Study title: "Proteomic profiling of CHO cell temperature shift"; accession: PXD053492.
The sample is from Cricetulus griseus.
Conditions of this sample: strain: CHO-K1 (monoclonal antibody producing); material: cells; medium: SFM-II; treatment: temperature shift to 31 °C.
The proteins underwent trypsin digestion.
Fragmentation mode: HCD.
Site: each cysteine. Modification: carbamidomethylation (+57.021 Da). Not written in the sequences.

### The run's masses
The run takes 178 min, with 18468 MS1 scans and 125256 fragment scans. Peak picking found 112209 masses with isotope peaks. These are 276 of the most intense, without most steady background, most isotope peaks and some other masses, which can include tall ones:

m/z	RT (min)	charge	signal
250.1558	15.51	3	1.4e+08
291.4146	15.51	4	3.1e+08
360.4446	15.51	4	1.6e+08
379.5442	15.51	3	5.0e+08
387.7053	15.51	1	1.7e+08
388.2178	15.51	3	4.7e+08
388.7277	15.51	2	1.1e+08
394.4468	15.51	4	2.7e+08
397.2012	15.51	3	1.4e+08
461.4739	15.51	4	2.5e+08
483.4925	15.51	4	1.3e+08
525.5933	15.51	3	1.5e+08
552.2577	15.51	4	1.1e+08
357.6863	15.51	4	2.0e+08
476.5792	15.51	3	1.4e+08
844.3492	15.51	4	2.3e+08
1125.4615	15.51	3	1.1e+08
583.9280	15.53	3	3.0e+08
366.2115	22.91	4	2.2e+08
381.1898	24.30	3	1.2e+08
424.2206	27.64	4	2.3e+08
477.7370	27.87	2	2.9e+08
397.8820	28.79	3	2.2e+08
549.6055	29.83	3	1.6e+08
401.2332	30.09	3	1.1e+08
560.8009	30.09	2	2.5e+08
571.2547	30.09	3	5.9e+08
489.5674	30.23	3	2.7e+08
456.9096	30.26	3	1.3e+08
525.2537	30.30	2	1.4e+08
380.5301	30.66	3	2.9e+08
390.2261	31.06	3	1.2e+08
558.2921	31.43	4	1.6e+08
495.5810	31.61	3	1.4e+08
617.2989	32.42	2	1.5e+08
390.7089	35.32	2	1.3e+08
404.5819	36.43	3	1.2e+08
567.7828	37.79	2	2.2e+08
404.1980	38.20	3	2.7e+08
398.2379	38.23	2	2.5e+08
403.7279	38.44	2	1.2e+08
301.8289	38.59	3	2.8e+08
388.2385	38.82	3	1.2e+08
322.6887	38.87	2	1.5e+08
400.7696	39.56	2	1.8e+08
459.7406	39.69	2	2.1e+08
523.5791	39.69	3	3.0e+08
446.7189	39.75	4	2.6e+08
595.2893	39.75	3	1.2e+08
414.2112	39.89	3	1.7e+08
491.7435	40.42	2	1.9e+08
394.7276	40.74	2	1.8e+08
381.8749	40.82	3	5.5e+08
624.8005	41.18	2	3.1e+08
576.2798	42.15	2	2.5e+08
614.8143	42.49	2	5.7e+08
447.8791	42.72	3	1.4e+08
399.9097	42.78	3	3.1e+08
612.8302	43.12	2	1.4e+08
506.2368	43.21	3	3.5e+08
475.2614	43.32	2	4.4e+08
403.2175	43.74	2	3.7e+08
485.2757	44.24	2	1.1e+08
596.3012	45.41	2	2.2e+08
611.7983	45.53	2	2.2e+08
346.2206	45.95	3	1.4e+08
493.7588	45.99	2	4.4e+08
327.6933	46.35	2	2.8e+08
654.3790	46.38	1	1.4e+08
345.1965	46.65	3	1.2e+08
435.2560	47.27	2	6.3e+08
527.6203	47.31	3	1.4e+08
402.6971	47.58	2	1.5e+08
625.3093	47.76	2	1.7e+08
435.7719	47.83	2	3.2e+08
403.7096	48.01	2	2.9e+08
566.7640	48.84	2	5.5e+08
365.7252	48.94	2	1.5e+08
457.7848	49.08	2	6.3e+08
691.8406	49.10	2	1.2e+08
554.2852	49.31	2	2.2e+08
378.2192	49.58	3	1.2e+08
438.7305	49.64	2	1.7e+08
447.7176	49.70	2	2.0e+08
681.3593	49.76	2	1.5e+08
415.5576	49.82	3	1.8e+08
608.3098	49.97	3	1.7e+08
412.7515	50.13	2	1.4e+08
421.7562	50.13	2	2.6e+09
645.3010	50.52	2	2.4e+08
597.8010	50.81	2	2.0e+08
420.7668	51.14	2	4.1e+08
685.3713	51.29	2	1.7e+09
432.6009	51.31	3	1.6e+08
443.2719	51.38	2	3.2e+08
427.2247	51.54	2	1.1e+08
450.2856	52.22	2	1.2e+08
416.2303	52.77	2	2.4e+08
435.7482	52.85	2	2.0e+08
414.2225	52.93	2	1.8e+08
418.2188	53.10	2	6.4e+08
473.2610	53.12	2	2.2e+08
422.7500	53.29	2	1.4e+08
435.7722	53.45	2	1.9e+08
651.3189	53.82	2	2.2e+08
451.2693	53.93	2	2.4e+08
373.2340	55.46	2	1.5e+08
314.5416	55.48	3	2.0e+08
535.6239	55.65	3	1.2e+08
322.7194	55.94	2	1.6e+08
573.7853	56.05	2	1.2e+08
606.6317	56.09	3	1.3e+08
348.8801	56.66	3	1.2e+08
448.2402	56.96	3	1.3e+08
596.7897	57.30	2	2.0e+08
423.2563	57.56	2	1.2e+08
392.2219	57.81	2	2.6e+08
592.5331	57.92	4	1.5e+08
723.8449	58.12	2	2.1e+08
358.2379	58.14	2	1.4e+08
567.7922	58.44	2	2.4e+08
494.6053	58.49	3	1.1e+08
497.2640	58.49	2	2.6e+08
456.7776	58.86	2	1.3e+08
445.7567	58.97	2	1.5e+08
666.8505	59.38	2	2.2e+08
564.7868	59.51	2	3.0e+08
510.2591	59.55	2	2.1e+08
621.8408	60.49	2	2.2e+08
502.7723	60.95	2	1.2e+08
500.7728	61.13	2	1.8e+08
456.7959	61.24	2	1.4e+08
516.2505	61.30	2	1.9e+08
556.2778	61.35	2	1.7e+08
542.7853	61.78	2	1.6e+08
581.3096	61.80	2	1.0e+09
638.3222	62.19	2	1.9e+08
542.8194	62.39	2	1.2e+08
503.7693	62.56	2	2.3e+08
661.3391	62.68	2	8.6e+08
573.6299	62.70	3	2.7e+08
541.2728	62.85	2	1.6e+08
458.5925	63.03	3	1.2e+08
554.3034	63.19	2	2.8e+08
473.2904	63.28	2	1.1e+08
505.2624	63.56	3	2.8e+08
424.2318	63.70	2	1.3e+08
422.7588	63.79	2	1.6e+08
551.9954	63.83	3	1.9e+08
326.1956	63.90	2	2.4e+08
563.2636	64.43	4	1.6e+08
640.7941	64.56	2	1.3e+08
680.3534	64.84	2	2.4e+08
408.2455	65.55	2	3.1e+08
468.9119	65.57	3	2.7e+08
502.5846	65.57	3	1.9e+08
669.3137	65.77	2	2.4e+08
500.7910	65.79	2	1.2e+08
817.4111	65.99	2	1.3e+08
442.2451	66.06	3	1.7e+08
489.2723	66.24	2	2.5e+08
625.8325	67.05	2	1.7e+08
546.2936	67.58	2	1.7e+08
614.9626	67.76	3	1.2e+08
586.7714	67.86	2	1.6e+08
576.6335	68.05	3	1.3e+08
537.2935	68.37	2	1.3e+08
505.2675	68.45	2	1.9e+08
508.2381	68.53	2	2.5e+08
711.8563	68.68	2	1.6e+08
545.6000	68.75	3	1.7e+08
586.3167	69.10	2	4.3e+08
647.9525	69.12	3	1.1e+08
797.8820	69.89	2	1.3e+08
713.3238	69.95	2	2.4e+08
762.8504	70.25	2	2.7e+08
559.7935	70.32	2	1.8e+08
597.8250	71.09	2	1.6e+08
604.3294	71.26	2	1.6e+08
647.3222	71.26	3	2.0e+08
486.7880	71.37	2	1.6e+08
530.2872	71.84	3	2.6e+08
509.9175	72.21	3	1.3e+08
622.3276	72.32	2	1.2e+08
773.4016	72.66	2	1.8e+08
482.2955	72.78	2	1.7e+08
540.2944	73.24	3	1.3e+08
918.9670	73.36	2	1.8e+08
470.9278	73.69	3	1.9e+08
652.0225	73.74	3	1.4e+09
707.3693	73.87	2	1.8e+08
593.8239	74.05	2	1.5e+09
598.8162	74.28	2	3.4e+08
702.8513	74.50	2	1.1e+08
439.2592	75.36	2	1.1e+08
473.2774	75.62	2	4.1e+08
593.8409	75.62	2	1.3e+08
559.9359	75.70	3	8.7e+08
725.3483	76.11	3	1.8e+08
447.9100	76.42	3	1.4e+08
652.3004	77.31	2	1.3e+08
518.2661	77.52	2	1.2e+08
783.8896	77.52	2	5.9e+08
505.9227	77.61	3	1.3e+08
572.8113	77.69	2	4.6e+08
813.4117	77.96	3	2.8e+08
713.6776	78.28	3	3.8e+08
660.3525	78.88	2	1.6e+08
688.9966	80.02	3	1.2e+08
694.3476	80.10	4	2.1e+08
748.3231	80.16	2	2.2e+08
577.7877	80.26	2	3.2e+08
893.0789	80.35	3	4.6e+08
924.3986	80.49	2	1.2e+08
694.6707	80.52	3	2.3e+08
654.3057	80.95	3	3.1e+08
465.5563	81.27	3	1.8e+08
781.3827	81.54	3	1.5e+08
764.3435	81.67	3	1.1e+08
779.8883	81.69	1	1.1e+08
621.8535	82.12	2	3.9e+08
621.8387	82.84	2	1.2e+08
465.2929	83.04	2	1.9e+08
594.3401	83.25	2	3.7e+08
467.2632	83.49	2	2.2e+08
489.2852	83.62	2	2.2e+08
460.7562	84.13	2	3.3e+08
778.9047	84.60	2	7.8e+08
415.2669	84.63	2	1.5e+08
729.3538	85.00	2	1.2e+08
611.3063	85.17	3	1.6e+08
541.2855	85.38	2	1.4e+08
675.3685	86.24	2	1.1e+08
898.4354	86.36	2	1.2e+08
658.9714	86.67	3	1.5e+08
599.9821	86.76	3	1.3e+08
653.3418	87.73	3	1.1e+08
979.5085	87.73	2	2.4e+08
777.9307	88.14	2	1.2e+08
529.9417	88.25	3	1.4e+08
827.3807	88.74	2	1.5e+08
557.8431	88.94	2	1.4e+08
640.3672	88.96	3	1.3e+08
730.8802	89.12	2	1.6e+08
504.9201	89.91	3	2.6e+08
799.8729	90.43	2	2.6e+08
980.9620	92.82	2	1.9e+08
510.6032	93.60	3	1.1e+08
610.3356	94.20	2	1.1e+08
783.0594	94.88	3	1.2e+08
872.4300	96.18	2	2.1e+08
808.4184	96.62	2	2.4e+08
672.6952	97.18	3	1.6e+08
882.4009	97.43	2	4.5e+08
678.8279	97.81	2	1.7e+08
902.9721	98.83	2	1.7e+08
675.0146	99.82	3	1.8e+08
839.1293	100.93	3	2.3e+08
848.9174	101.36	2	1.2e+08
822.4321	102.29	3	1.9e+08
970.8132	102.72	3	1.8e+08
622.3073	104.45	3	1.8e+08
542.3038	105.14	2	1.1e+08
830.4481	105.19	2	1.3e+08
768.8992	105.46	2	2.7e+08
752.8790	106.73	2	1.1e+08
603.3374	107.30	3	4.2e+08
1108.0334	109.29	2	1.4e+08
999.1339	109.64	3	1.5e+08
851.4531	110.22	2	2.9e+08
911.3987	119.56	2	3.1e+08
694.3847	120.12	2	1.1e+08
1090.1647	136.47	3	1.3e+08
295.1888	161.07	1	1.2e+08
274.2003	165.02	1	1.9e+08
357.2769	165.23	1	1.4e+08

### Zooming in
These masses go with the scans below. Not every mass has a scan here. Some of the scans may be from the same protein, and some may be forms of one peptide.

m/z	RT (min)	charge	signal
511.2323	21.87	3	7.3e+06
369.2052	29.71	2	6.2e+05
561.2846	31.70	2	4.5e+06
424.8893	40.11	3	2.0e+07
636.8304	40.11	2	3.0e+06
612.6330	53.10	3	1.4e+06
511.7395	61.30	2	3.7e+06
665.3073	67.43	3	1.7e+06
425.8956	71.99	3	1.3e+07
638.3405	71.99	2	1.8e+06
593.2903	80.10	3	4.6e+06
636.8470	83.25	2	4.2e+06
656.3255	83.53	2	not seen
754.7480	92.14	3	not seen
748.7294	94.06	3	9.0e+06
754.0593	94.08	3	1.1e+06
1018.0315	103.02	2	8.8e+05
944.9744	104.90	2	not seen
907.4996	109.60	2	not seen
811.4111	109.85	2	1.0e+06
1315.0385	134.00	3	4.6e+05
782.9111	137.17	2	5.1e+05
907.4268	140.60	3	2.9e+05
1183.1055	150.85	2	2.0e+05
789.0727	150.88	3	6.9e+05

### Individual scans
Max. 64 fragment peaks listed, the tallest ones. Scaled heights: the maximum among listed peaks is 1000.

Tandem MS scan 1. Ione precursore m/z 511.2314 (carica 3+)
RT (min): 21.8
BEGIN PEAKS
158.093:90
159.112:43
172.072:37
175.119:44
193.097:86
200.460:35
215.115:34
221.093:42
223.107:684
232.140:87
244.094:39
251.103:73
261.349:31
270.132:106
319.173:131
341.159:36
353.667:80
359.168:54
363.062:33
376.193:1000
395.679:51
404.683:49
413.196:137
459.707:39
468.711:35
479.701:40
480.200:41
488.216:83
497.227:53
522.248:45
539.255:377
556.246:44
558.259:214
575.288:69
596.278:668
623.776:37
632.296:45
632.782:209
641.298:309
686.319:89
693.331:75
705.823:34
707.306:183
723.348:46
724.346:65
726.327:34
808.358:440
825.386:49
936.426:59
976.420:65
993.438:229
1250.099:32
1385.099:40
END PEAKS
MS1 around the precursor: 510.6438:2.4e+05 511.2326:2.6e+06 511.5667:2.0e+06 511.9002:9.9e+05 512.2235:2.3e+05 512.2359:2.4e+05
Possible identities:
- (ac)-PVWGGGNKCGACAR, probability 60%
Peak labels:
- y1+, 175.119
- y8+, 936.426
- y8++, 468.711
- y9+, 993.438
- y9++, 497.227
- b5+, 539.255
- b6+, 596.278
- y1-NH3+, 158.093
- y9-NH3+, 976.420
- GGG internal, 172.072

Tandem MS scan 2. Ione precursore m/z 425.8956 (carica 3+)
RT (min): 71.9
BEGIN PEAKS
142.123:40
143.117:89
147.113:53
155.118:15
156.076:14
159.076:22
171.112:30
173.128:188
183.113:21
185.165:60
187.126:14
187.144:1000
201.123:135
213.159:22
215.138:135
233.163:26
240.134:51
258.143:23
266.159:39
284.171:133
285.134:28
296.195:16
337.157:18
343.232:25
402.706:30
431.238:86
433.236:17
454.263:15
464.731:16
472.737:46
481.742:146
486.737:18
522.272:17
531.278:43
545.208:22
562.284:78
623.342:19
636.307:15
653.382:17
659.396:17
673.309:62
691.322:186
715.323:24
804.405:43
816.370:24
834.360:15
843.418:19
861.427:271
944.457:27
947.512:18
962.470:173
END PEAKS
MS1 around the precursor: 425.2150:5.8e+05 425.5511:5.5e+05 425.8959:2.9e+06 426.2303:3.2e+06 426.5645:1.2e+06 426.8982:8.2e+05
Possible identities:
- TIVTGIEMFHK, probability 99%
Peak labels:
- y1+, 147.113
- y2+, 284.171
- y3+, 431.238
- y4+, 562.284
- y5+, 691.322
- y6+, 804.405
- y6++, 402.706
- y7+, 861.427
- y8+, 962.470
- y8++, 481.742
- y9++, 531.278
- b2+, 215.138
- y2-H2O+, 266.159
- y5-H2O+, 673.309
- y5-H2O++, 337.157
- y7-H2O+, 843.418
- y8-H2O+, 944.457
- y8-H2O++, 472.737
- y9-H2O++, 522.272
- b3-H2O+, 296.195
- b5-H2O+, 454.263
- a2+, 187.144
- GI-CO internal, 143.117
- TG internal, 159.076
- GI internal, 171.112
- VT-CO internal, 173.128
- VT-H2O internal, 183.113
- IV-CO internal, 185.165
- VT internal, 201.123
- IV internal, 213.159
- VTG-H2O internal, 240.134
- VTG internal, 258.143
- FH internal, 285.134

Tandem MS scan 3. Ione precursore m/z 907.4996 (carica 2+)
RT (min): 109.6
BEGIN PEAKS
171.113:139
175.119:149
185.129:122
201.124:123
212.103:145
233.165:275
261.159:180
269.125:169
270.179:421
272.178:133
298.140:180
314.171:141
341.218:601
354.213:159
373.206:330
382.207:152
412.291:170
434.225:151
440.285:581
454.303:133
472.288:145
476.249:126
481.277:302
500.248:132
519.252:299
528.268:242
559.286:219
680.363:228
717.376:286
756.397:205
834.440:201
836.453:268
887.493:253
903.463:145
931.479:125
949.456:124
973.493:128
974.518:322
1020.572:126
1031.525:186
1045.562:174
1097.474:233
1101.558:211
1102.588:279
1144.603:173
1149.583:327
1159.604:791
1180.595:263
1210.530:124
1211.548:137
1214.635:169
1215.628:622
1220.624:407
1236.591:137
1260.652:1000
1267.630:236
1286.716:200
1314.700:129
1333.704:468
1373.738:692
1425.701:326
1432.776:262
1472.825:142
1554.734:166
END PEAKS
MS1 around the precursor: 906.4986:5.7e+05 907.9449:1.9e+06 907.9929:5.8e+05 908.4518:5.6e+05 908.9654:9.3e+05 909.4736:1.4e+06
Possible identities:
- PNGLVIASLENYAPLSR, probability 90%
Peak labels:
- y1+, 175.119
- y4+, 472.288
- y10+, 1149.583
- y11+, 1220.624
- y12+, 1333.704
- y13+, 1432.776
- b2+, 212.103
- b3+, 269.125
- b4+, 382.207
- b5+, 481.277
- a4+, 354.213

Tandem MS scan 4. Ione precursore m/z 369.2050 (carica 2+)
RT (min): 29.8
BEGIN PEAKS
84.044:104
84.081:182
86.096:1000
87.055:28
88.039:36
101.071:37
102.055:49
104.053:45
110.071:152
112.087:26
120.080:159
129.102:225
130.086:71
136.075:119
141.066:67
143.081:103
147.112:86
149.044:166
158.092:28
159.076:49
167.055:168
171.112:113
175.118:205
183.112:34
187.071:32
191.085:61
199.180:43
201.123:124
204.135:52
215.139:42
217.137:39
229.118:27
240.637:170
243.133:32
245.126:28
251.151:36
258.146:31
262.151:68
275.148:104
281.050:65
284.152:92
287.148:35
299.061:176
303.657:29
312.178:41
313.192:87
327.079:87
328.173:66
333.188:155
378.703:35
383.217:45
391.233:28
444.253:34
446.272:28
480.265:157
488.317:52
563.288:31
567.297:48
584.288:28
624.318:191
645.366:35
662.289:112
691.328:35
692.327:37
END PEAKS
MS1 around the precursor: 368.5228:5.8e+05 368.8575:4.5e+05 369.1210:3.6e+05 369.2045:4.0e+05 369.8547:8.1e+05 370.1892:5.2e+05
Possible identities:
- LGSPAHR, probability 99%
Peak labels:
- y1+, 175.118
- y2+, 312.178
- y3+, 383.217
- y4+, 480.265
- y4++, 240.637
- y5+, 567.297
- y5++, 284.152
- y6+, 624.318
- b2+, 171.112
- b3+, 258.146
- b6+, 563.288
- y1-NH3+, 158.092
- y5-H2O++, 275.148
- y6-H2O++, 303.657
- Imm-L/I, 86.096
- Imm-H, 110.071
- Imm-R-NH3, 112.087

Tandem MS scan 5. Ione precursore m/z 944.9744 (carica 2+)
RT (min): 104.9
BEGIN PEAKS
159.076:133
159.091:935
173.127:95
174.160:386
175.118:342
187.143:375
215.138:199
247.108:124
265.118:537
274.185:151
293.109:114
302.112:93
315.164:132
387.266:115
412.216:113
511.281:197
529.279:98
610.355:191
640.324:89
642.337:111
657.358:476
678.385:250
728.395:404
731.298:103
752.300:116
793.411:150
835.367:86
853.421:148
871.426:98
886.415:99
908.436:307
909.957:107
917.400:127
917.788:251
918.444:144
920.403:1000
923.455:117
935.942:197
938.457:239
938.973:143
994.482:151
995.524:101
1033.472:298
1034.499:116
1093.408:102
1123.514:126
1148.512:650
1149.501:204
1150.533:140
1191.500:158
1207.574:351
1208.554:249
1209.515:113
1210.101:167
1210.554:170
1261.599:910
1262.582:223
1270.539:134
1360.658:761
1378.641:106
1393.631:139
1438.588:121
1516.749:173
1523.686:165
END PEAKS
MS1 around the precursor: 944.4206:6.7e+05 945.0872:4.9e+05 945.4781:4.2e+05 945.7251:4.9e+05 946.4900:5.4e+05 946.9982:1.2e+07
Possible identities:
- TIGTGVVIDIPAMTEEDK, probability 90%
Peak labels:
- y6+, 752.300
- y8+, 920.403
- y9+, 1033.472
- y10+, 1148.512
- y11+, 1261.599
- y12+, 1360.658
- y14+, 1516.749
- b2+, 215.138
- b5-H2O+, 412.216
- b6-H2O+, 511.281
- b7-H2O+, 610.355
- a2+, 187.143
- GTGV internal, 315.164

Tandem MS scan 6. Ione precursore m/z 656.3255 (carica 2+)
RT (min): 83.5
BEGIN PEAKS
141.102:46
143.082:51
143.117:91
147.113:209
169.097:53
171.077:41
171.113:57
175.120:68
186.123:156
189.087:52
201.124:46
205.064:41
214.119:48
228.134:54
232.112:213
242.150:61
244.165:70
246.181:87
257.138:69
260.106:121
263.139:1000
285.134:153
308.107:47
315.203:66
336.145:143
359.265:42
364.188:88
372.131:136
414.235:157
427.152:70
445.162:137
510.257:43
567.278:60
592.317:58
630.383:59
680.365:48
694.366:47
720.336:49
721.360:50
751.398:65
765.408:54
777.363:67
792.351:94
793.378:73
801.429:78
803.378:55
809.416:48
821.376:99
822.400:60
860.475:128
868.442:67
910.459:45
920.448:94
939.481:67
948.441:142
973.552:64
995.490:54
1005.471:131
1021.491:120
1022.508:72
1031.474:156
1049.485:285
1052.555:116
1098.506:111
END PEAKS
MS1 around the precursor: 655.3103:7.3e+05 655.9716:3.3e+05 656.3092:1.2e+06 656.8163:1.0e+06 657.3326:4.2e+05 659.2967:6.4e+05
Possible identities:
- CVLAFEGLTSSK, probability 90%
Peak labels:
- y1+, 147.113
- y7+, 721.360
- y8+, 868.442
- y9+, 939.481
- y10+, 1052.555
- b2+, 260.106
- b6+, 720.336
- b7+, 777.363
- a2+, 232.112

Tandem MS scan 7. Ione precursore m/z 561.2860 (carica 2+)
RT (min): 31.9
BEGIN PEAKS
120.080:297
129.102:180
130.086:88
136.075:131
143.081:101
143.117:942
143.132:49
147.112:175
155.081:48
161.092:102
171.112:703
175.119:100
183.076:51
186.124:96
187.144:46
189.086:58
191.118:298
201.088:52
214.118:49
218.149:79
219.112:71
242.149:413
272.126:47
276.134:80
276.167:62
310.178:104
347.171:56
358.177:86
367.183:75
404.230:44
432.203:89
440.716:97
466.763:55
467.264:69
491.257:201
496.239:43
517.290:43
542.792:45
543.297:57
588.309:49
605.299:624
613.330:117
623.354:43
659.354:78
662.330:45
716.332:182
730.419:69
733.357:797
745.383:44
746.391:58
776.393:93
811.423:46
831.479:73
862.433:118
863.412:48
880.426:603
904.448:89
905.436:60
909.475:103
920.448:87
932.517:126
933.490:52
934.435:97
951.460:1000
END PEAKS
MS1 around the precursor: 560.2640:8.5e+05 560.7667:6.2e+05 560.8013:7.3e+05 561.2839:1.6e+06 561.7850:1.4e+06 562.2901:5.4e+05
Possible identities:
- AVAFQNSQTR, probability 99%
Peak labels:
- y1+, 175.119
- y2+, 276.167
- y4+, 491.257
- y5+, 605.299
- y6+, 733.357
- y6++, 367.183
- y7+, 880.426
- y7++, 440.716
- y8+, 951.460
- b2+, 171.112
- b3+, 242.149
- y6-NH3+, 716.332
- y6-H2O++, 358.177
- y7-NH3++, 432.203
- y8-NH3+, 934.435
- a2+, 143.117
- AF-CO internal, 191.118
- AF internal, 219.112
- FQ internal, 276.134
- AFQ internal, 347.171
- Imm-F, 120.080

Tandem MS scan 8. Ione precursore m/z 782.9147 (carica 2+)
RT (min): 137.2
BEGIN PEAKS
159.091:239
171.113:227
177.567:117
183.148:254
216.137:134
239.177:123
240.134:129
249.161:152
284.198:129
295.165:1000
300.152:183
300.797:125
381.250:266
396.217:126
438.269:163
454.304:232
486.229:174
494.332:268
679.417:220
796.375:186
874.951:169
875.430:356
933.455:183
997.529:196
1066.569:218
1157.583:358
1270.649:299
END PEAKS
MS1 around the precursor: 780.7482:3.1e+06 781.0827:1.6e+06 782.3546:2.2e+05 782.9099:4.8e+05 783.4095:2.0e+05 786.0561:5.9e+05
Possible identities:
- LGLPIGQGGFGCIYL, probability 99%
Peak labels:
- y2+, 295.165
- b2+, 171.113
- b3+, 284.198
- b4+, 381.250
- b5+, 494.332
- b7+, 679.417
- b11+, 997.529
- b12+, 1157.583
- b13+, 1270.649

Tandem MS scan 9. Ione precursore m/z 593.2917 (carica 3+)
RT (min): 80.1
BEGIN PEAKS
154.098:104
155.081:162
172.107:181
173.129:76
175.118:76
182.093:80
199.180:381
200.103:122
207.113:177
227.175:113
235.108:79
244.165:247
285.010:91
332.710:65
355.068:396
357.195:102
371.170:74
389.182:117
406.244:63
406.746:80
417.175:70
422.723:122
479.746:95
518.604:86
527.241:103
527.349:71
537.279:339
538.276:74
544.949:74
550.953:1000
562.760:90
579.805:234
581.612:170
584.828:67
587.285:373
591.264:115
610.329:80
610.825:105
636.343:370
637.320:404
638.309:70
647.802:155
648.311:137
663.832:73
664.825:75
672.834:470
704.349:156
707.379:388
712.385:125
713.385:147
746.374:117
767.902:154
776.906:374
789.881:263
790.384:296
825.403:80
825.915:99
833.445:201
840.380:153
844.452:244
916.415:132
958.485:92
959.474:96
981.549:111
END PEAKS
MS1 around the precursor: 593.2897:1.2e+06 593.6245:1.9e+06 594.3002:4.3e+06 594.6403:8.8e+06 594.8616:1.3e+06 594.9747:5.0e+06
Possible identities:
- QASFADSLNHAVGFASR, probability 99%
Peak labels:
- y1+, 175.118
- y5+, 537.279
- y6+, 636.343
- y7+, 707.379
- y8+, 844.452
- y8++, 422.723
- y9+, 958.485
- y9++, 479.746
- y11++, 579.805
- y12++, 637.320
- y13++, 672.834
- y14++, 746.374
- y15++, 789.881
- y16++, 825.403
- b2+, 200.103
- y13-H2O++, 663.832
- b2-H2O+, 182.093
- b4-NH3+, 417.175
- b9-H2O+, 916.415
- b10-H2O++, 527.241
- b11-H2O++, 562.760
- a2+, 172.107
- prec-H2O+++, 587.285
- SF-CO internal, 207.113
- SF internal, 235.108
- y15++ M+1, 790.384

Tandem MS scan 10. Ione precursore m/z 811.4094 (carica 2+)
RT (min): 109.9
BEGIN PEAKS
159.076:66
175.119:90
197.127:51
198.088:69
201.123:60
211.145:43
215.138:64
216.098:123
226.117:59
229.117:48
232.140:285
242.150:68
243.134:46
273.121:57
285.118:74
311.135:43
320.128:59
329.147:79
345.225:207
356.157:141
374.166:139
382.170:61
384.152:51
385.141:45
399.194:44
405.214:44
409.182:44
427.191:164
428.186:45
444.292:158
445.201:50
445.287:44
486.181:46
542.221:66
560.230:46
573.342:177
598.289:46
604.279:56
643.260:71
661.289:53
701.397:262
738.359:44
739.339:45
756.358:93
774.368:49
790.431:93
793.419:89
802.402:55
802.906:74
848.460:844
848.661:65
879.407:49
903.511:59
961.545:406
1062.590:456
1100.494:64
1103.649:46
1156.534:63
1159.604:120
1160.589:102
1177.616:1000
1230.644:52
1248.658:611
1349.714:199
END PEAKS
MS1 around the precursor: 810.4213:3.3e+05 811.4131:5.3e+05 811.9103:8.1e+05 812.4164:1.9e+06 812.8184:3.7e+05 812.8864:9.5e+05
Possible identities:
- ASNTADTLFQEVLGR, probability 99%
Peak labels:
- y1+, 175.119
- y2+, 232.140
- y3+, 345.225
- y4+, 444.292
- y5+, 573.342
- y6+, 701.397
- y7+, 848.460
- y8+, 961.545
- y9+, 1062.590
- y10+, 1177.616
- y11+, 1248.658
- y12+, 1349.714
- b2+, 159.076
- b3+, 273.121
- b4+, 374.166
- b5+, 445.201
- b6+, 560.230
- b8+, 774.368
- y10-H2O+, 1159.604
- y10-NH3+, 1160.589
- y11-H2O+, 1230.644
- b4-H2O+, 356.157
- b5-H2O+, 427.191
- b6-H2O+, 542.221
- b7-H2O+, 643.260
- b8-H2O+, 756.358
- prec-H2O++, 802.402
- prec-NH3++, 802.906
- TL-H2O internal, 197.127
- NT-H2O internal, 198.088
- EV-CO internal, 201.123
- TL internal, 215.138
- NT internal, 216.098
- EV internal, 229.117

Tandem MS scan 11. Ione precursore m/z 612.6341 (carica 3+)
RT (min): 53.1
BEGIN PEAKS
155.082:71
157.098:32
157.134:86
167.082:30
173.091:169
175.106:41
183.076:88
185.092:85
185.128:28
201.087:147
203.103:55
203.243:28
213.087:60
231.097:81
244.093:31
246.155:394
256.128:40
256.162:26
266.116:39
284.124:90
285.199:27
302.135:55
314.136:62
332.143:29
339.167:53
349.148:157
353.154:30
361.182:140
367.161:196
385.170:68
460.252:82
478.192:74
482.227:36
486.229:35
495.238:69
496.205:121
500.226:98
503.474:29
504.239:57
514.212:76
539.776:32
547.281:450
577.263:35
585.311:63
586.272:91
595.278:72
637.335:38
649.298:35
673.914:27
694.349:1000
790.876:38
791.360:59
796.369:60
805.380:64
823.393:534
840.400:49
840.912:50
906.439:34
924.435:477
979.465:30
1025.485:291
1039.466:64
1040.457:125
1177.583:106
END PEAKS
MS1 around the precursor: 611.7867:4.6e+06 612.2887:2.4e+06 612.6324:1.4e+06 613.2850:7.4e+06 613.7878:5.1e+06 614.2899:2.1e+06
Possible identities:
- GVVDCKPGEASVFQQSK, probability 90%
Peak labels:
- y5+, 637.335
- y11+, 1177.583
- y14++, 790.876
- y15++, 840.400
- b2+, 157.098
- b3+, 256.162
- y3-NH3++, 173.091
- b8-NH3+, 796.369
- b9-H2O+, 924.435
Further peaks fit a co-eluting peptide: EATTEFSVDAR, 2+, precursor 613.29. Ions: b2+ 201.087, y2+ 246.155, b3+ 302.135, y3+ 361.182, y4+ 460.252, y5+ 547.281, y6+ 694.349, y7+ 823.393, y9+ 1025.485

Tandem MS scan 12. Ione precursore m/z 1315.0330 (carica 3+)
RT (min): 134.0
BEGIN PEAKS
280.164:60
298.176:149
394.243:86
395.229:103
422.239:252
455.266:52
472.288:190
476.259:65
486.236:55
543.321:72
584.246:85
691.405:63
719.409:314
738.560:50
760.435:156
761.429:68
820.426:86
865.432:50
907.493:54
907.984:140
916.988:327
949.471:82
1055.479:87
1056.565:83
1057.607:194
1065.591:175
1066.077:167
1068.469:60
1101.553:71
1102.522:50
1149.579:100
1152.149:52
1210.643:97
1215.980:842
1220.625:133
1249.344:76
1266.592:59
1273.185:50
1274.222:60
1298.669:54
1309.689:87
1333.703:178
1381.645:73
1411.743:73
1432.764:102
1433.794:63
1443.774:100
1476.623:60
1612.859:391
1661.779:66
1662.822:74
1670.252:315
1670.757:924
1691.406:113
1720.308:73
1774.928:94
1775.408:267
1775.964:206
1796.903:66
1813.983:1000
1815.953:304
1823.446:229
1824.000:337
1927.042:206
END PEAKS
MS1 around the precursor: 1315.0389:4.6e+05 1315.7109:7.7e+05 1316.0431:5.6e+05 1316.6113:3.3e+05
Against scan 3, the neutral mass is about 2129.09 Da heavier. The peaks in common include scan 3's y4+, y10+, y11+, y12+ and y13+.
Possible identities:
- TPVPPAGVPLQPEDLEFTKLPNGLVIASLENYAPLSR, probability 90%
Peak labels:
- y4+, 472.288
- y5+, 543.321
- y7+, 820.426
- y8+, 949.471
- y10+, 1149.579
- y11+, 1220.625
- y12+, 1333.703
- y13+, 1432.764
- y17+, 1813.983
- y17++, 907.493
- y18+, 1927.042
- y21++, 1152.149
- y23++, 1273.185
- y26++, 1443.774
- y29++, 1612.859
- y33++, 1774.928
- y34++, 1823.446
- y34+++, 1215.980
- b3+, 298.176
- b4+, 395.229
- b8+, 719.409
- b11+, 1057.607
- b20++, 1065.591
- y4-NH3+, 455.266
- b3-H2O+, 280.164
- b20-H2O++, 1056.565
- b34-H2O++, 1775.964
- PPAGV internal, 422.239

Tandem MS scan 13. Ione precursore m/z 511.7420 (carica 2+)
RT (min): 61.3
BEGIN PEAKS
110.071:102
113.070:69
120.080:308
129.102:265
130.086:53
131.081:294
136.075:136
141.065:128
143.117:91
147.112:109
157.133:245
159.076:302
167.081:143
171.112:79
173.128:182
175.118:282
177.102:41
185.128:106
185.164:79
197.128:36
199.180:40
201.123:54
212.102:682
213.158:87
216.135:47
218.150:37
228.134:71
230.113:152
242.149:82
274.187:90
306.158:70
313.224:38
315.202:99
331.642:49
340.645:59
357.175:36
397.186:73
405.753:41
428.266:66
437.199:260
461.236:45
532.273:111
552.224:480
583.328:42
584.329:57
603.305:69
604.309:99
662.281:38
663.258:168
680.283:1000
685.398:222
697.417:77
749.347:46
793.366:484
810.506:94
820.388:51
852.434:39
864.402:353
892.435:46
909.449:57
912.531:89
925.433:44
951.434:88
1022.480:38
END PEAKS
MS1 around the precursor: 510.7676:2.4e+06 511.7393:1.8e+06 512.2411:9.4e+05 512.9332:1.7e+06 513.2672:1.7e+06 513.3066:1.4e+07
Possible identities:
- ASALQDMMR, probability 99%
Peak labels:
- y1+, 175.118
- y2+, 306.158
- y3+, 437.199
- y4+, 552.224
- y5+, 680.283
- y5++, 340.645
- y6+, 793.366
- y6++, 397.186
- y7+, 864.402
- y8+, 951.434
- b2+, 159.076
- b3+, 230.113
- y5-NH3+, 663.258
- y5-H2O++, 331.642
- b2-H2O+, 141.065
- b3-H2O+, 212.102
- a2+, 131.081
- AL-CO internal, 157.133
- AL internal, 185.128
- LQ internal, 242.149
- LQD internal, 357.175

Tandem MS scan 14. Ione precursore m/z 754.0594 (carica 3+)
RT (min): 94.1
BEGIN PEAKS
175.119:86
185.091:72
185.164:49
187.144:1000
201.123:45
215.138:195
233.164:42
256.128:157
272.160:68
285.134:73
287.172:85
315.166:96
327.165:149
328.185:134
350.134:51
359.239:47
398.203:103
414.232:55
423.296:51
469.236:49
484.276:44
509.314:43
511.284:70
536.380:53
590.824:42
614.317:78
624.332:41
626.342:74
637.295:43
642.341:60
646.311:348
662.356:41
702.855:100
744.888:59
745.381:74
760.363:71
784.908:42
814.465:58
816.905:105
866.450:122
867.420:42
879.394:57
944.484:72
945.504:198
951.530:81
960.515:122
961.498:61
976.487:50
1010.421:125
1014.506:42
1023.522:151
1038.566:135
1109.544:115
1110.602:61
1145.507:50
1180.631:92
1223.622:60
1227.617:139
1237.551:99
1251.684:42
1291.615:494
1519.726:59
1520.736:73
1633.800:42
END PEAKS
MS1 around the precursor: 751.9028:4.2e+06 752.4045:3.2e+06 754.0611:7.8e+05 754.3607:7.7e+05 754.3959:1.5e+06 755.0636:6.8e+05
Relative to scan 5, the neutral mass is about 371.22 Da heavier. Shared peaks include that scan's b2+. Moved by the same mass: that scan's y8+ to 1291.615 (y11+ here), y10+ to 1519.726 (y13+ here).
Possible identities:
- TIGTGVVIDIPAM(ox)TEEDKNIK, probability 90%
Peak labels:
- y8+, 976.487
- y11+, 1291.615
- y11++, 646.311
- y12++, 702.855
- y13+, 1519.726
- y13++, 760.363
- y14++, 816.905
- y15++, 866.450
- y17++, 944.484
- y19++, 1023.522
- b2+, 215.138
- b3+, 272.160
- y11-CH4SO+, 1227.617
- y11-CH4SO++, 614.317
- y14-CH4SO++, 784.908
- y19-H2O++, 1014.506
- b6-H2O+, 511.284
- a2+, 187.144
- GTGV internal, 315.166
- VID internal, 328.185
- y13+ M+1, 1520.736

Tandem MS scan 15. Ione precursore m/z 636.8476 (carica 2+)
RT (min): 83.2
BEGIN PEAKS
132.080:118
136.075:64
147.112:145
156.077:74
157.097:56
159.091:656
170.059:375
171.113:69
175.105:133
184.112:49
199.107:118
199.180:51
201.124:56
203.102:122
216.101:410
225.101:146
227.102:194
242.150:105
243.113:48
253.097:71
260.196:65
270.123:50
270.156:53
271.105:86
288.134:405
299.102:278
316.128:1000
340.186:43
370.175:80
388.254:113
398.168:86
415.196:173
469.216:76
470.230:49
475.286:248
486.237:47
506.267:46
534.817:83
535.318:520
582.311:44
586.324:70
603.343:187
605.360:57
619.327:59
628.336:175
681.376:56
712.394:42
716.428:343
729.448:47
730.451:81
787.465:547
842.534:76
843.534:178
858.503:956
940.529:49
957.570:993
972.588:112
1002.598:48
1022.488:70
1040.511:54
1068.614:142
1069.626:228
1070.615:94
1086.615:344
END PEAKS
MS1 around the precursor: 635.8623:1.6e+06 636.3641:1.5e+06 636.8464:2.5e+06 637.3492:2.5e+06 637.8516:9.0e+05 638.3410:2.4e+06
Possible identities:
- WEVAALQSQLK, probability 99%
Peak labels:
- y1+, 147.112
- y2+, 260.196
- y3+, 388.254
- y4+, 475.286
- y5+, 603.343
- y6+, 716.428
- y7+, 787.465
- y8+, 858.503
- y9+, 957.570
- y10+, 1086.615
- b2+, 316.128
- b3+, 415.196
- b4+, 486.237
- y5-NH3+, 586.324
- a2+, 288.134
- prec-NH3++, 628.336
- VA internal, 171.113
- LQ internal, 242.150
- Imm-W, 159.091

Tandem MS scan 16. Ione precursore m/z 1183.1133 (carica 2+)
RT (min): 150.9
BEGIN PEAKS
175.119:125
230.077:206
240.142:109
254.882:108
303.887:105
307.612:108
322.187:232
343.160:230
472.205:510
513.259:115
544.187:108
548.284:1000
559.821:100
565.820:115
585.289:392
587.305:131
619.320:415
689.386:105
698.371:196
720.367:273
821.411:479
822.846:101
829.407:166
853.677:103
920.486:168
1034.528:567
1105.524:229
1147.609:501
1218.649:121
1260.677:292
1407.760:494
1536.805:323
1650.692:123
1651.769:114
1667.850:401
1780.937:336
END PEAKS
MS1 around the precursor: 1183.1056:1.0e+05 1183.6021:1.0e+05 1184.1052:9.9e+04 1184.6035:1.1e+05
Possible identities:
- NDIEILMEFLLNVTTAPEFR, probability 90%
Peak labels:
- y1+, 175.119
- y2+, 322.187
- y4+, 548.284
- y5+, 619.320
- y6+, 720.367
- y7+, 821.411
- y8+, 920.486
- y9+, 1034.528
- y10+, 1147.609
- y12+, 1407.760
- y13+, 1536.805
- y14+, 1667.850
- y15+, 1780.937
- b2+, 230.077
- b3+, 343.160
- b4+, 472.205
- b5+, 585.289
- b6+, 698.371
- b7+, 829.407
- b9+, 1105.524

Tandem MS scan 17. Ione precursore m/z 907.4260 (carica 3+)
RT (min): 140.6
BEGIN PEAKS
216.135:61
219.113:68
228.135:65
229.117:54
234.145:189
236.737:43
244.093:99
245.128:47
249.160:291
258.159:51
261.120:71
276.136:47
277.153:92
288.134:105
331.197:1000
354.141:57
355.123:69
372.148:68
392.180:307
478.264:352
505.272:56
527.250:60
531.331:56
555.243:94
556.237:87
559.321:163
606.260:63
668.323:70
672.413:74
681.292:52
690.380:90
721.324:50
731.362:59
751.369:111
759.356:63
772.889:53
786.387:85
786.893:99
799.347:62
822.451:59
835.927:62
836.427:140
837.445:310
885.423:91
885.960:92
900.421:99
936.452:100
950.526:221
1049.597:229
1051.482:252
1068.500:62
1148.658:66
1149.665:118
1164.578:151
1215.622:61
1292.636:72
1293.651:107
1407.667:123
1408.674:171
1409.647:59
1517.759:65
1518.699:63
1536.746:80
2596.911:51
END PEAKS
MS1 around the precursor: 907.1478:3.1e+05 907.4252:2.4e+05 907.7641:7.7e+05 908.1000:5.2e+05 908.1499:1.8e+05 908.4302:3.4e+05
Possible identities:
- YIDYLMTWVQDQLDDETLFPSK, probability 99%
Peak labels:
- y2+, 234.145
- y3+, 331.197
- y4+, 478.264
- y8+, 936.452
- y9+, 1051.482
- y10+, 1164.578
- y11+, 1292.636
- y12+, 1407.667
- b2+, 277.153
- b3+, 392.180
- b4+, 555.243
- b5+, 668.323
- b7+, 900.421
- y2-H2O+, 216.135
- y13-NH3+, 1518.699
- y13-H2O++, 759.356
- b8-H2O+, 1068.500
- a2+, 249.160
- a4+, 527.250
- VQ internal, 228.135
- ID internal, 229.117
- QD internal, 244.093
- FP internal, 245.128
- TW internal, 288.134
- QDQ internal, 372.148
- y12+ M+1, 1408.674
Further peaks fit a co-eluting peptide: VKEDEDDKTVLDLAVVLFETATLR, 3+, precursor 907.15. Ions: y6+ 690.380, y7+ 837.445, y8+ 950.526, y9+ 1049.597, y10+ 1148.658

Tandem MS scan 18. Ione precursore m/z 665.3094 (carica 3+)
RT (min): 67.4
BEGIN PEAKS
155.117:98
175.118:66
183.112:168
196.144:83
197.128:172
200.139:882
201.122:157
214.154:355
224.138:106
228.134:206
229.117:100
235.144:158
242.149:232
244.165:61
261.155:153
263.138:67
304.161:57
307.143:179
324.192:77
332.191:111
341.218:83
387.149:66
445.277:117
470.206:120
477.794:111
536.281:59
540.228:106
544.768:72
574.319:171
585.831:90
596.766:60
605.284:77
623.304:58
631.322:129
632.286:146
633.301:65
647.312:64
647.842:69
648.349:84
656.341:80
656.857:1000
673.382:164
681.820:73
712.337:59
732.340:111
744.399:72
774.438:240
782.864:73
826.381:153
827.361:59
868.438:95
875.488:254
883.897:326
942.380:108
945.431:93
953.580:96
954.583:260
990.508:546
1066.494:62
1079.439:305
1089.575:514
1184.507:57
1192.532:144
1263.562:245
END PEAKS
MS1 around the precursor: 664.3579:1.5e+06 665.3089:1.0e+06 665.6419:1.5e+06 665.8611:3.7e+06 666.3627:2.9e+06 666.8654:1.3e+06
Possible identities:
- NLDSTTVAIHDDEIYCK, probability 99%
Peak labels:
- y2+, 307.143
- y3+, 470.206
- y5+, 712.337
- y6+, 827.361
- y7+, 942.380
- y8+, 1079.439
- y8++, 540.228
- y9+, 1192.532
- y9++, 596.766
- y10+, 1263.562
- y11++, 681.820
- y12++, 732.340
- y13++, 782.864
- y14++, 826.381
- y15++, 883.897
- b2+, 228.134
- b6+, 632.286
- a2+, 200.139

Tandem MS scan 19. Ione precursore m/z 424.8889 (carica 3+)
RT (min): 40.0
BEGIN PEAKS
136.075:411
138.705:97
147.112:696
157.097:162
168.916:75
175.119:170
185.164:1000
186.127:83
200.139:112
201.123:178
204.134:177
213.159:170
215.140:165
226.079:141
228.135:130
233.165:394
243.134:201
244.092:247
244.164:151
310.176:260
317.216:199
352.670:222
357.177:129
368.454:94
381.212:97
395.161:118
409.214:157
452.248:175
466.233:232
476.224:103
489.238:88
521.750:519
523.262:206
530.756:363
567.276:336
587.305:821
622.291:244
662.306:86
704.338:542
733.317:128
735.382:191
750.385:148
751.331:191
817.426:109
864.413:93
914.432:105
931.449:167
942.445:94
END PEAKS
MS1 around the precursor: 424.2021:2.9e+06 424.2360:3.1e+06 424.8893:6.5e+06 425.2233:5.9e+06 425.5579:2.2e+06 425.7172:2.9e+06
Possible identities:
- VIENLHDAAYK, probability 99%
Peak labels:
- y1+, 147.112
- y2+, 310.176
- y3+, 381.212
- y4+, 452.248
- y5+, 567.276
- y6+, 704.338
- y6++, 352.670
- y7+, 817.426
- y7++, 409.214
- y8+, 931.449
- y8++, 466.233
- y9++, 530.756
- y10++, 587.305
- b2+, 213.159
- y8-NH3+, 914.432
- y9-H2O++, 521.750
- a2+, 185.164
- NL-CO internal, 200.139
- IE-CO internal, 215.140
- NL internal, 228.135
- IE internal, 243.134
- EN internal, 244.092
- IEN internal, 357.177
- Imm-Y, 136.075

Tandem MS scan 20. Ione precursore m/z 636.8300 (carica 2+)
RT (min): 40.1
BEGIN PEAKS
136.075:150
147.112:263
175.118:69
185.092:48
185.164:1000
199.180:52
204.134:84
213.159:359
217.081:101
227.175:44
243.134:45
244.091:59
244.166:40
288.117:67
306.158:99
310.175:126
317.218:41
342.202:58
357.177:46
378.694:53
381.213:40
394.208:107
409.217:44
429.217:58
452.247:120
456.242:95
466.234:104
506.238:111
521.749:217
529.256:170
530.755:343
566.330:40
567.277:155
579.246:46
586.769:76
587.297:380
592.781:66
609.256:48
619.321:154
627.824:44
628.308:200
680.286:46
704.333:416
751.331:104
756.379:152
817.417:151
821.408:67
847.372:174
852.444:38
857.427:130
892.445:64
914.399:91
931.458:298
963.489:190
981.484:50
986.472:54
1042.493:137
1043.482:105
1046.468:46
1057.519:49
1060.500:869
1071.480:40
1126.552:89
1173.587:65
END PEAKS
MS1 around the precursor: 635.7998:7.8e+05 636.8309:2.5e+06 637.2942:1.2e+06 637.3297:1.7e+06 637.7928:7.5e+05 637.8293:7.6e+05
Same neutral mass as scan 19, at another charge and at about the same time. Recurring here: scan 19's y5+, y6+, y7+, y7++, y8+, y8++, y9++ and y10++.
Possible identities:
- VIENLHDAAYK, probability 99%
Peak labels:
- y1+, 147.112
- y2+, 310.175
- y3+, 381.213
- y4+, 452.247
- y5+, 567.277
- y6+, 704.333
- y7+, 817.417
- y7++, 409.217
- y8+, 931.458
- y8++, 466.234
- y9+, 1060.500
- y9++, 530.755
- y10+, 1173.587
- y10++, 587.297
- b2+, 213.159
- b3+, 342.202
- b4+, 456.242
- b7+, 821.408
- b8+, 892.445
- b9+, 963.489
- b10+, 1126.552
- y9-H2O+, 1042.493
- y9-NH3+, 1043.482
- y9-H2O++, 521.749
- a2+, 185.164
- prec-H2O++, 627.824
- IE internal, 243.134
- EN internal, 244.091
- IEN internal, 357.177
- Imm-Y, 136.075
Further peaks fit a co-eluting peptide: TDAETHLAEMR, 2+, precursor 637.29. Ions: y1+ 175.118, b2+ 217.081, b3+ 288.117, y2+ 306.158, y4+ 506.238, y5+ 619.321, y6+ 756.379, y7+ 857.427, y8+ 986.472

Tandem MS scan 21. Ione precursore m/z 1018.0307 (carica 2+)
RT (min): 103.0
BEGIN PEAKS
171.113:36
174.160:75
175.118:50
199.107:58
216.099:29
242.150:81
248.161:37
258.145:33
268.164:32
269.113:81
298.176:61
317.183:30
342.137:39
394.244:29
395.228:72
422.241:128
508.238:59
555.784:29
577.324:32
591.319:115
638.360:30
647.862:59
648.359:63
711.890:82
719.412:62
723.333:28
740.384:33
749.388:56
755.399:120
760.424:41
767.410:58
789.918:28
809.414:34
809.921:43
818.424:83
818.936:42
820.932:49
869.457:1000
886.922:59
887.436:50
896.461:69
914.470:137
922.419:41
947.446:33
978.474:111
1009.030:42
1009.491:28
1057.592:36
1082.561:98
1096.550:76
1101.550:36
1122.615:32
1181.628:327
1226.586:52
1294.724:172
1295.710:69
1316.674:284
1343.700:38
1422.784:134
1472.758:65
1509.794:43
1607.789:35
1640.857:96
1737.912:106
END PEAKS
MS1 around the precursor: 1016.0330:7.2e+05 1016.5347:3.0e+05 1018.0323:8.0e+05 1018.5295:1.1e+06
Against scan 12, the neutral mass is about 1908.03 Da lighter. The peaks in common include scan 12's b3+, b4+, b8+ and b11+. Shifted by that mass, divided by the ion's charge: scan 12's y33++ to 820.932 (y15++ here).
Possible identities:
- TPVPPAGVPLQPEDLEFTK, probability 90%
Peak labels:
- y2+, 248.161
- y8+, 978.474
- y11+, 1316.674
- y13+, 1472.758
- y15++, 820.932
- y16+, 1737.912
- y16++, 869.457
- b2+, 199.107
- b3+, 298.176
- b4+, 395.228
- b8+, 719.412
- b11+, 1057.592
- b16+, 1640.857
- a2+, 171.113
- prec-H2O++, 1009.030
- LQ internal, 242.150
- PPAGV internal, 422.241

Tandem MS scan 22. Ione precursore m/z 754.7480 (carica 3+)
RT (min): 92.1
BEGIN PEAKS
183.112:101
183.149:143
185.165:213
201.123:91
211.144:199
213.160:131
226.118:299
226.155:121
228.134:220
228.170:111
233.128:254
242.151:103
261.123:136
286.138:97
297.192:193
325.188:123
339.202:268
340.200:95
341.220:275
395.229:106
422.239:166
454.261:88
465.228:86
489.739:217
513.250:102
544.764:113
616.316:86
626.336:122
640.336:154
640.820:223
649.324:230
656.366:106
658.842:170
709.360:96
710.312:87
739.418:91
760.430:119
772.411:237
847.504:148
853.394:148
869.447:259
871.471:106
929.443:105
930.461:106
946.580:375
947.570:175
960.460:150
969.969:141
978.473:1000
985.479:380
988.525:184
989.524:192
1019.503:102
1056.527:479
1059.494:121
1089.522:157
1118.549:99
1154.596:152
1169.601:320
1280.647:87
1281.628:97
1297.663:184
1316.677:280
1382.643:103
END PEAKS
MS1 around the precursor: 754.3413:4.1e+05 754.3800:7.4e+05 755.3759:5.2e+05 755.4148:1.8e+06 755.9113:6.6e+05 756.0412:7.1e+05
Relative to scan 21, this peptide measures about 227.18 Da heavier. Recurring here: scan 21's y8+, y11+ and y16++. Shifted by that mass: that scan's b8+ to 946.580 (b10+ here).
Possible identities:
- VKTPVPPAGVPLQPEDLEFTK, probability 90%
Peak labels:
- y3+, 395.229
- y8+, 978.473
- y8++, 489.739
- y11+, 1316.677
- y11++, 658.842
- y14++, 772.411
- y16++, 869.447
- b2+, 228.170
- b9+, 847.504
- b10+, 946.580
- y8-H2O+, 960.460
- y9-NH3+, 1089.522
- y9-H2O++, 544.764
- b2-NH3+, 211.144
- PAG internal, 226.118
- AGV internal, 228.134
- PAGV internal, 325.188
- PLQ internal, 339.202
- PPAGV internal, 422.239
Further peaks fit a co-eluting peptide: LVQLADMLLNHSR, 2+, precursor 755.41. Ions: b2+ 213.160, b3+ 341.220, y4+ 513.250, y5+ 626.336, y6+ 739.418, y9+ 1056.527, y11+ 1297.663

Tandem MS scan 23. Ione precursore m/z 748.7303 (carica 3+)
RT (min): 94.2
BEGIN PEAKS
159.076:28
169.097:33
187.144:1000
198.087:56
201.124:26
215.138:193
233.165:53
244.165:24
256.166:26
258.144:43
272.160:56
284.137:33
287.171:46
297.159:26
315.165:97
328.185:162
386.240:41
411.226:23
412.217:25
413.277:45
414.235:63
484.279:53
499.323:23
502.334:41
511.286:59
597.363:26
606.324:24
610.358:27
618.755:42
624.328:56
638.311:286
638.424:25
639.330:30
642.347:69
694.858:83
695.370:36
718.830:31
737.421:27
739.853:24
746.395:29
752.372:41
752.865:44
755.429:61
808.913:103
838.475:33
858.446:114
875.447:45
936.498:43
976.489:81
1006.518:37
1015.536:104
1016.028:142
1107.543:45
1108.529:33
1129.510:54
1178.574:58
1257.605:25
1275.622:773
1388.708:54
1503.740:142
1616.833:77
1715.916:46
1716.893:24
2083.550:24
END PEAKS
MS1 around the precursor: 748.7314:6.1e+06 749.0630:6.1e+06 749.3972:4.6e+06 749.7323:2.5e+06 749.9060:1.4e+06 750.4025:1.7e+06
Compared with scan 14, the neutral mass is about 15.99 Da lighter. Shared peaks include that scan's b2+, b3+ and y8+. Shifted by that mass, divided by the ion's charge: that scan's y11+ to 1275.622, y11++ to 638.311, y12++ to 694.858, y13+ to 1503.740, y13++ to 752.372.
Possible identities:
- TIGTGVVIDIPAMTEEDKNIK, probability 99%
Peak labels:
- y4+, 502.334
- y6+, 746.395
- y7+, 875.447
- y8+, 976.489
- y9+, 1107.543
- y10+, 1178.574
- y11+, 1275.622
- y11++, 638.311
- y12+, 1388.708
- y12++, 694.858
- y13+, 1503.740
- y13++, 752.372
- y14+, 1616.833
- y14++, 808.913
- y15++, 858.446
- y17++, 936.498
- y19++, 1015.536
- b2+, 215.138
- b3+, 272.160
- y11-H2O+, 1257.605
- y19-H2O++, 1006.518
- b5-H2O+, 412.217
- b6-H2O+, 511.286
- b7-H2O+, 610.358
- b9-H2O+, 838.475
- a2+, 187.144
- a3+, 244.165
- GT internal, 159.076
- PA internal, 169.097
- GVV internal, 256.166
- TGV internal, 258.144
- GTGV internal, 315.165
- VID internal, 328.185

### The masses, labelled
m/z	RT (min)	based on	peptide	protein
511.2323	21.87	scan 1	(ac)-PVWGGGNKCGACAR (uncertain)	Csrp2, if the peptide is right
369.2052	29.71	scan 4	LGSPAHR	Htra2
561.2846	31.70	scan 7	AVAFQNSQTR	Cytochrome b-c1 complex subunit 2, mitochondrial (G3IGA2)
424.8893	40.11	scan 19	VIENLHDAAYK	Cytochrome b-c1 complex subunit 2, mitochondrial (G3IGA2)
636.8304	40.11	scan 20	VIENLHDAAYK	Cytochrome b-c1 complex subunit 2, mitochondrial (G3IGA2)
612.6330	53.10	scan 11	GVVDCKPGEASVFQQSK	Exoc2
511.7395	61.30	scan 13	ASALQDMMR	Xpot
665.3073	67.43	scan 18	NLDSTTVAIHDDEIYCK	Csrp2
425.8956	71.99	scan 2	TIVTGIEMFHK	Elongation factor Tu (A0A061IAR7)
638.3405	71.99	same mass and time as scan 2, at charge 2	TIVTGIEMFHK	Elongation factor Tu (A0A061IAR7)
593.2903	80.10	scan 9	QASFADSLNHAVGFASR	Xpot
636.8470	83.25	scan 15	WEVAALQSQLK	Cytochrome b-c1 complex subunit 2, mitochondrial (G3IGA2)
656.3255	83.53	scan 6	CVLAFEGLTSSK	Gle1
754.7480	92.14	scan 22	VKTPVPPAGVPLQPEDLEFTK	Cytochrome b-c1 complex subunit 2, mitochondrial (G3IGA2)
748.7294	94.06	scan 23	TIGTGVVIDIPAMTEEDKNIK	Elongation factor Tu (A0A061IAR7)
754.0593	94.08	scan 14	TIGTGVVIDIPAM(ox)TEEDKNIK	Elongation factor Tu (A0A061IAR7)
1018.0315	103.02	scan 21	TPVPPAGVPLQPEDLEFTK	Cytochrome b-c1 complex subunit 2, mitochondrial (G3IGA2)
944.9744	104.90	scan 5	TIGTGVVIDIPAMTEEDK	Elongation factor Tu (A0A061IAR7)
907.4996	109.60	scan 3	PNGLVIASLENYAPLSR	Cytochrome b-c1 complex subunit 2, mitochondrial (G3IGA2)
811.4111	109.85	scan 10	ASNTADTLFQEVLGR	Exoc2
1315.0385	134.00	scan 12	TPVPPAGVPLQPEDLEFTKLPNGLVIASLENYAPLSR	Cytochrome b-c1 complex subunit 2, mitochondrial (G3IGA2)
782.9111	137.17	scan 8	LGLPIGQGGFGCIYL	Vrk1
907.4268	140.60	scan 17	YIDYLMTWVQDQLDDETLFPSK	Mps one binder kinase activator-like 1B-like protein (A0A061HWR2)
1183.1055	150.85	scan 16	NDIEILMEFLLNVTTAPEFR	Cytochrome b-c1 complex subunit 2, mitochondrial (G3IGA2)
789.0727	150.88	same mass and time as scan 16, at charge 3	NDIEILMEFLLNVTTAPEFR	Cytochrome b-c1 complex subunit 2, mitochondrial (G3IGA2)

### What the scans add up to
- Scans 2, 5, 14 and 23: 3 peptides of Elongation factor Tu (H671_3g10221, A0A061IAR7). These scans cover residues 307-317 and 436-456 of its 458 residues.
- Scans 3, 7, 12, 15, 16, 19, 20, 21 and 22: 8 peptides of Cytochrome b-c1 complex subunit 2, mitochondrial (LOC100750822, G3IGA2). These scans cover residues 22-60, 128-147, 149-159 and 163-183 of its 453 residues.
- Scans 9 and 13: 2 peptides of Exportin-T (Xpot, G3H9J8). These scans cover residues 475-483 and 644-660 of its 962 residues.
- Scans 10 and 11: 2 peptides of Exocyst complex component 2 (Exoc2, G3GWX0). These scans cover residues 249-263 and 634-650 of its 924 residues.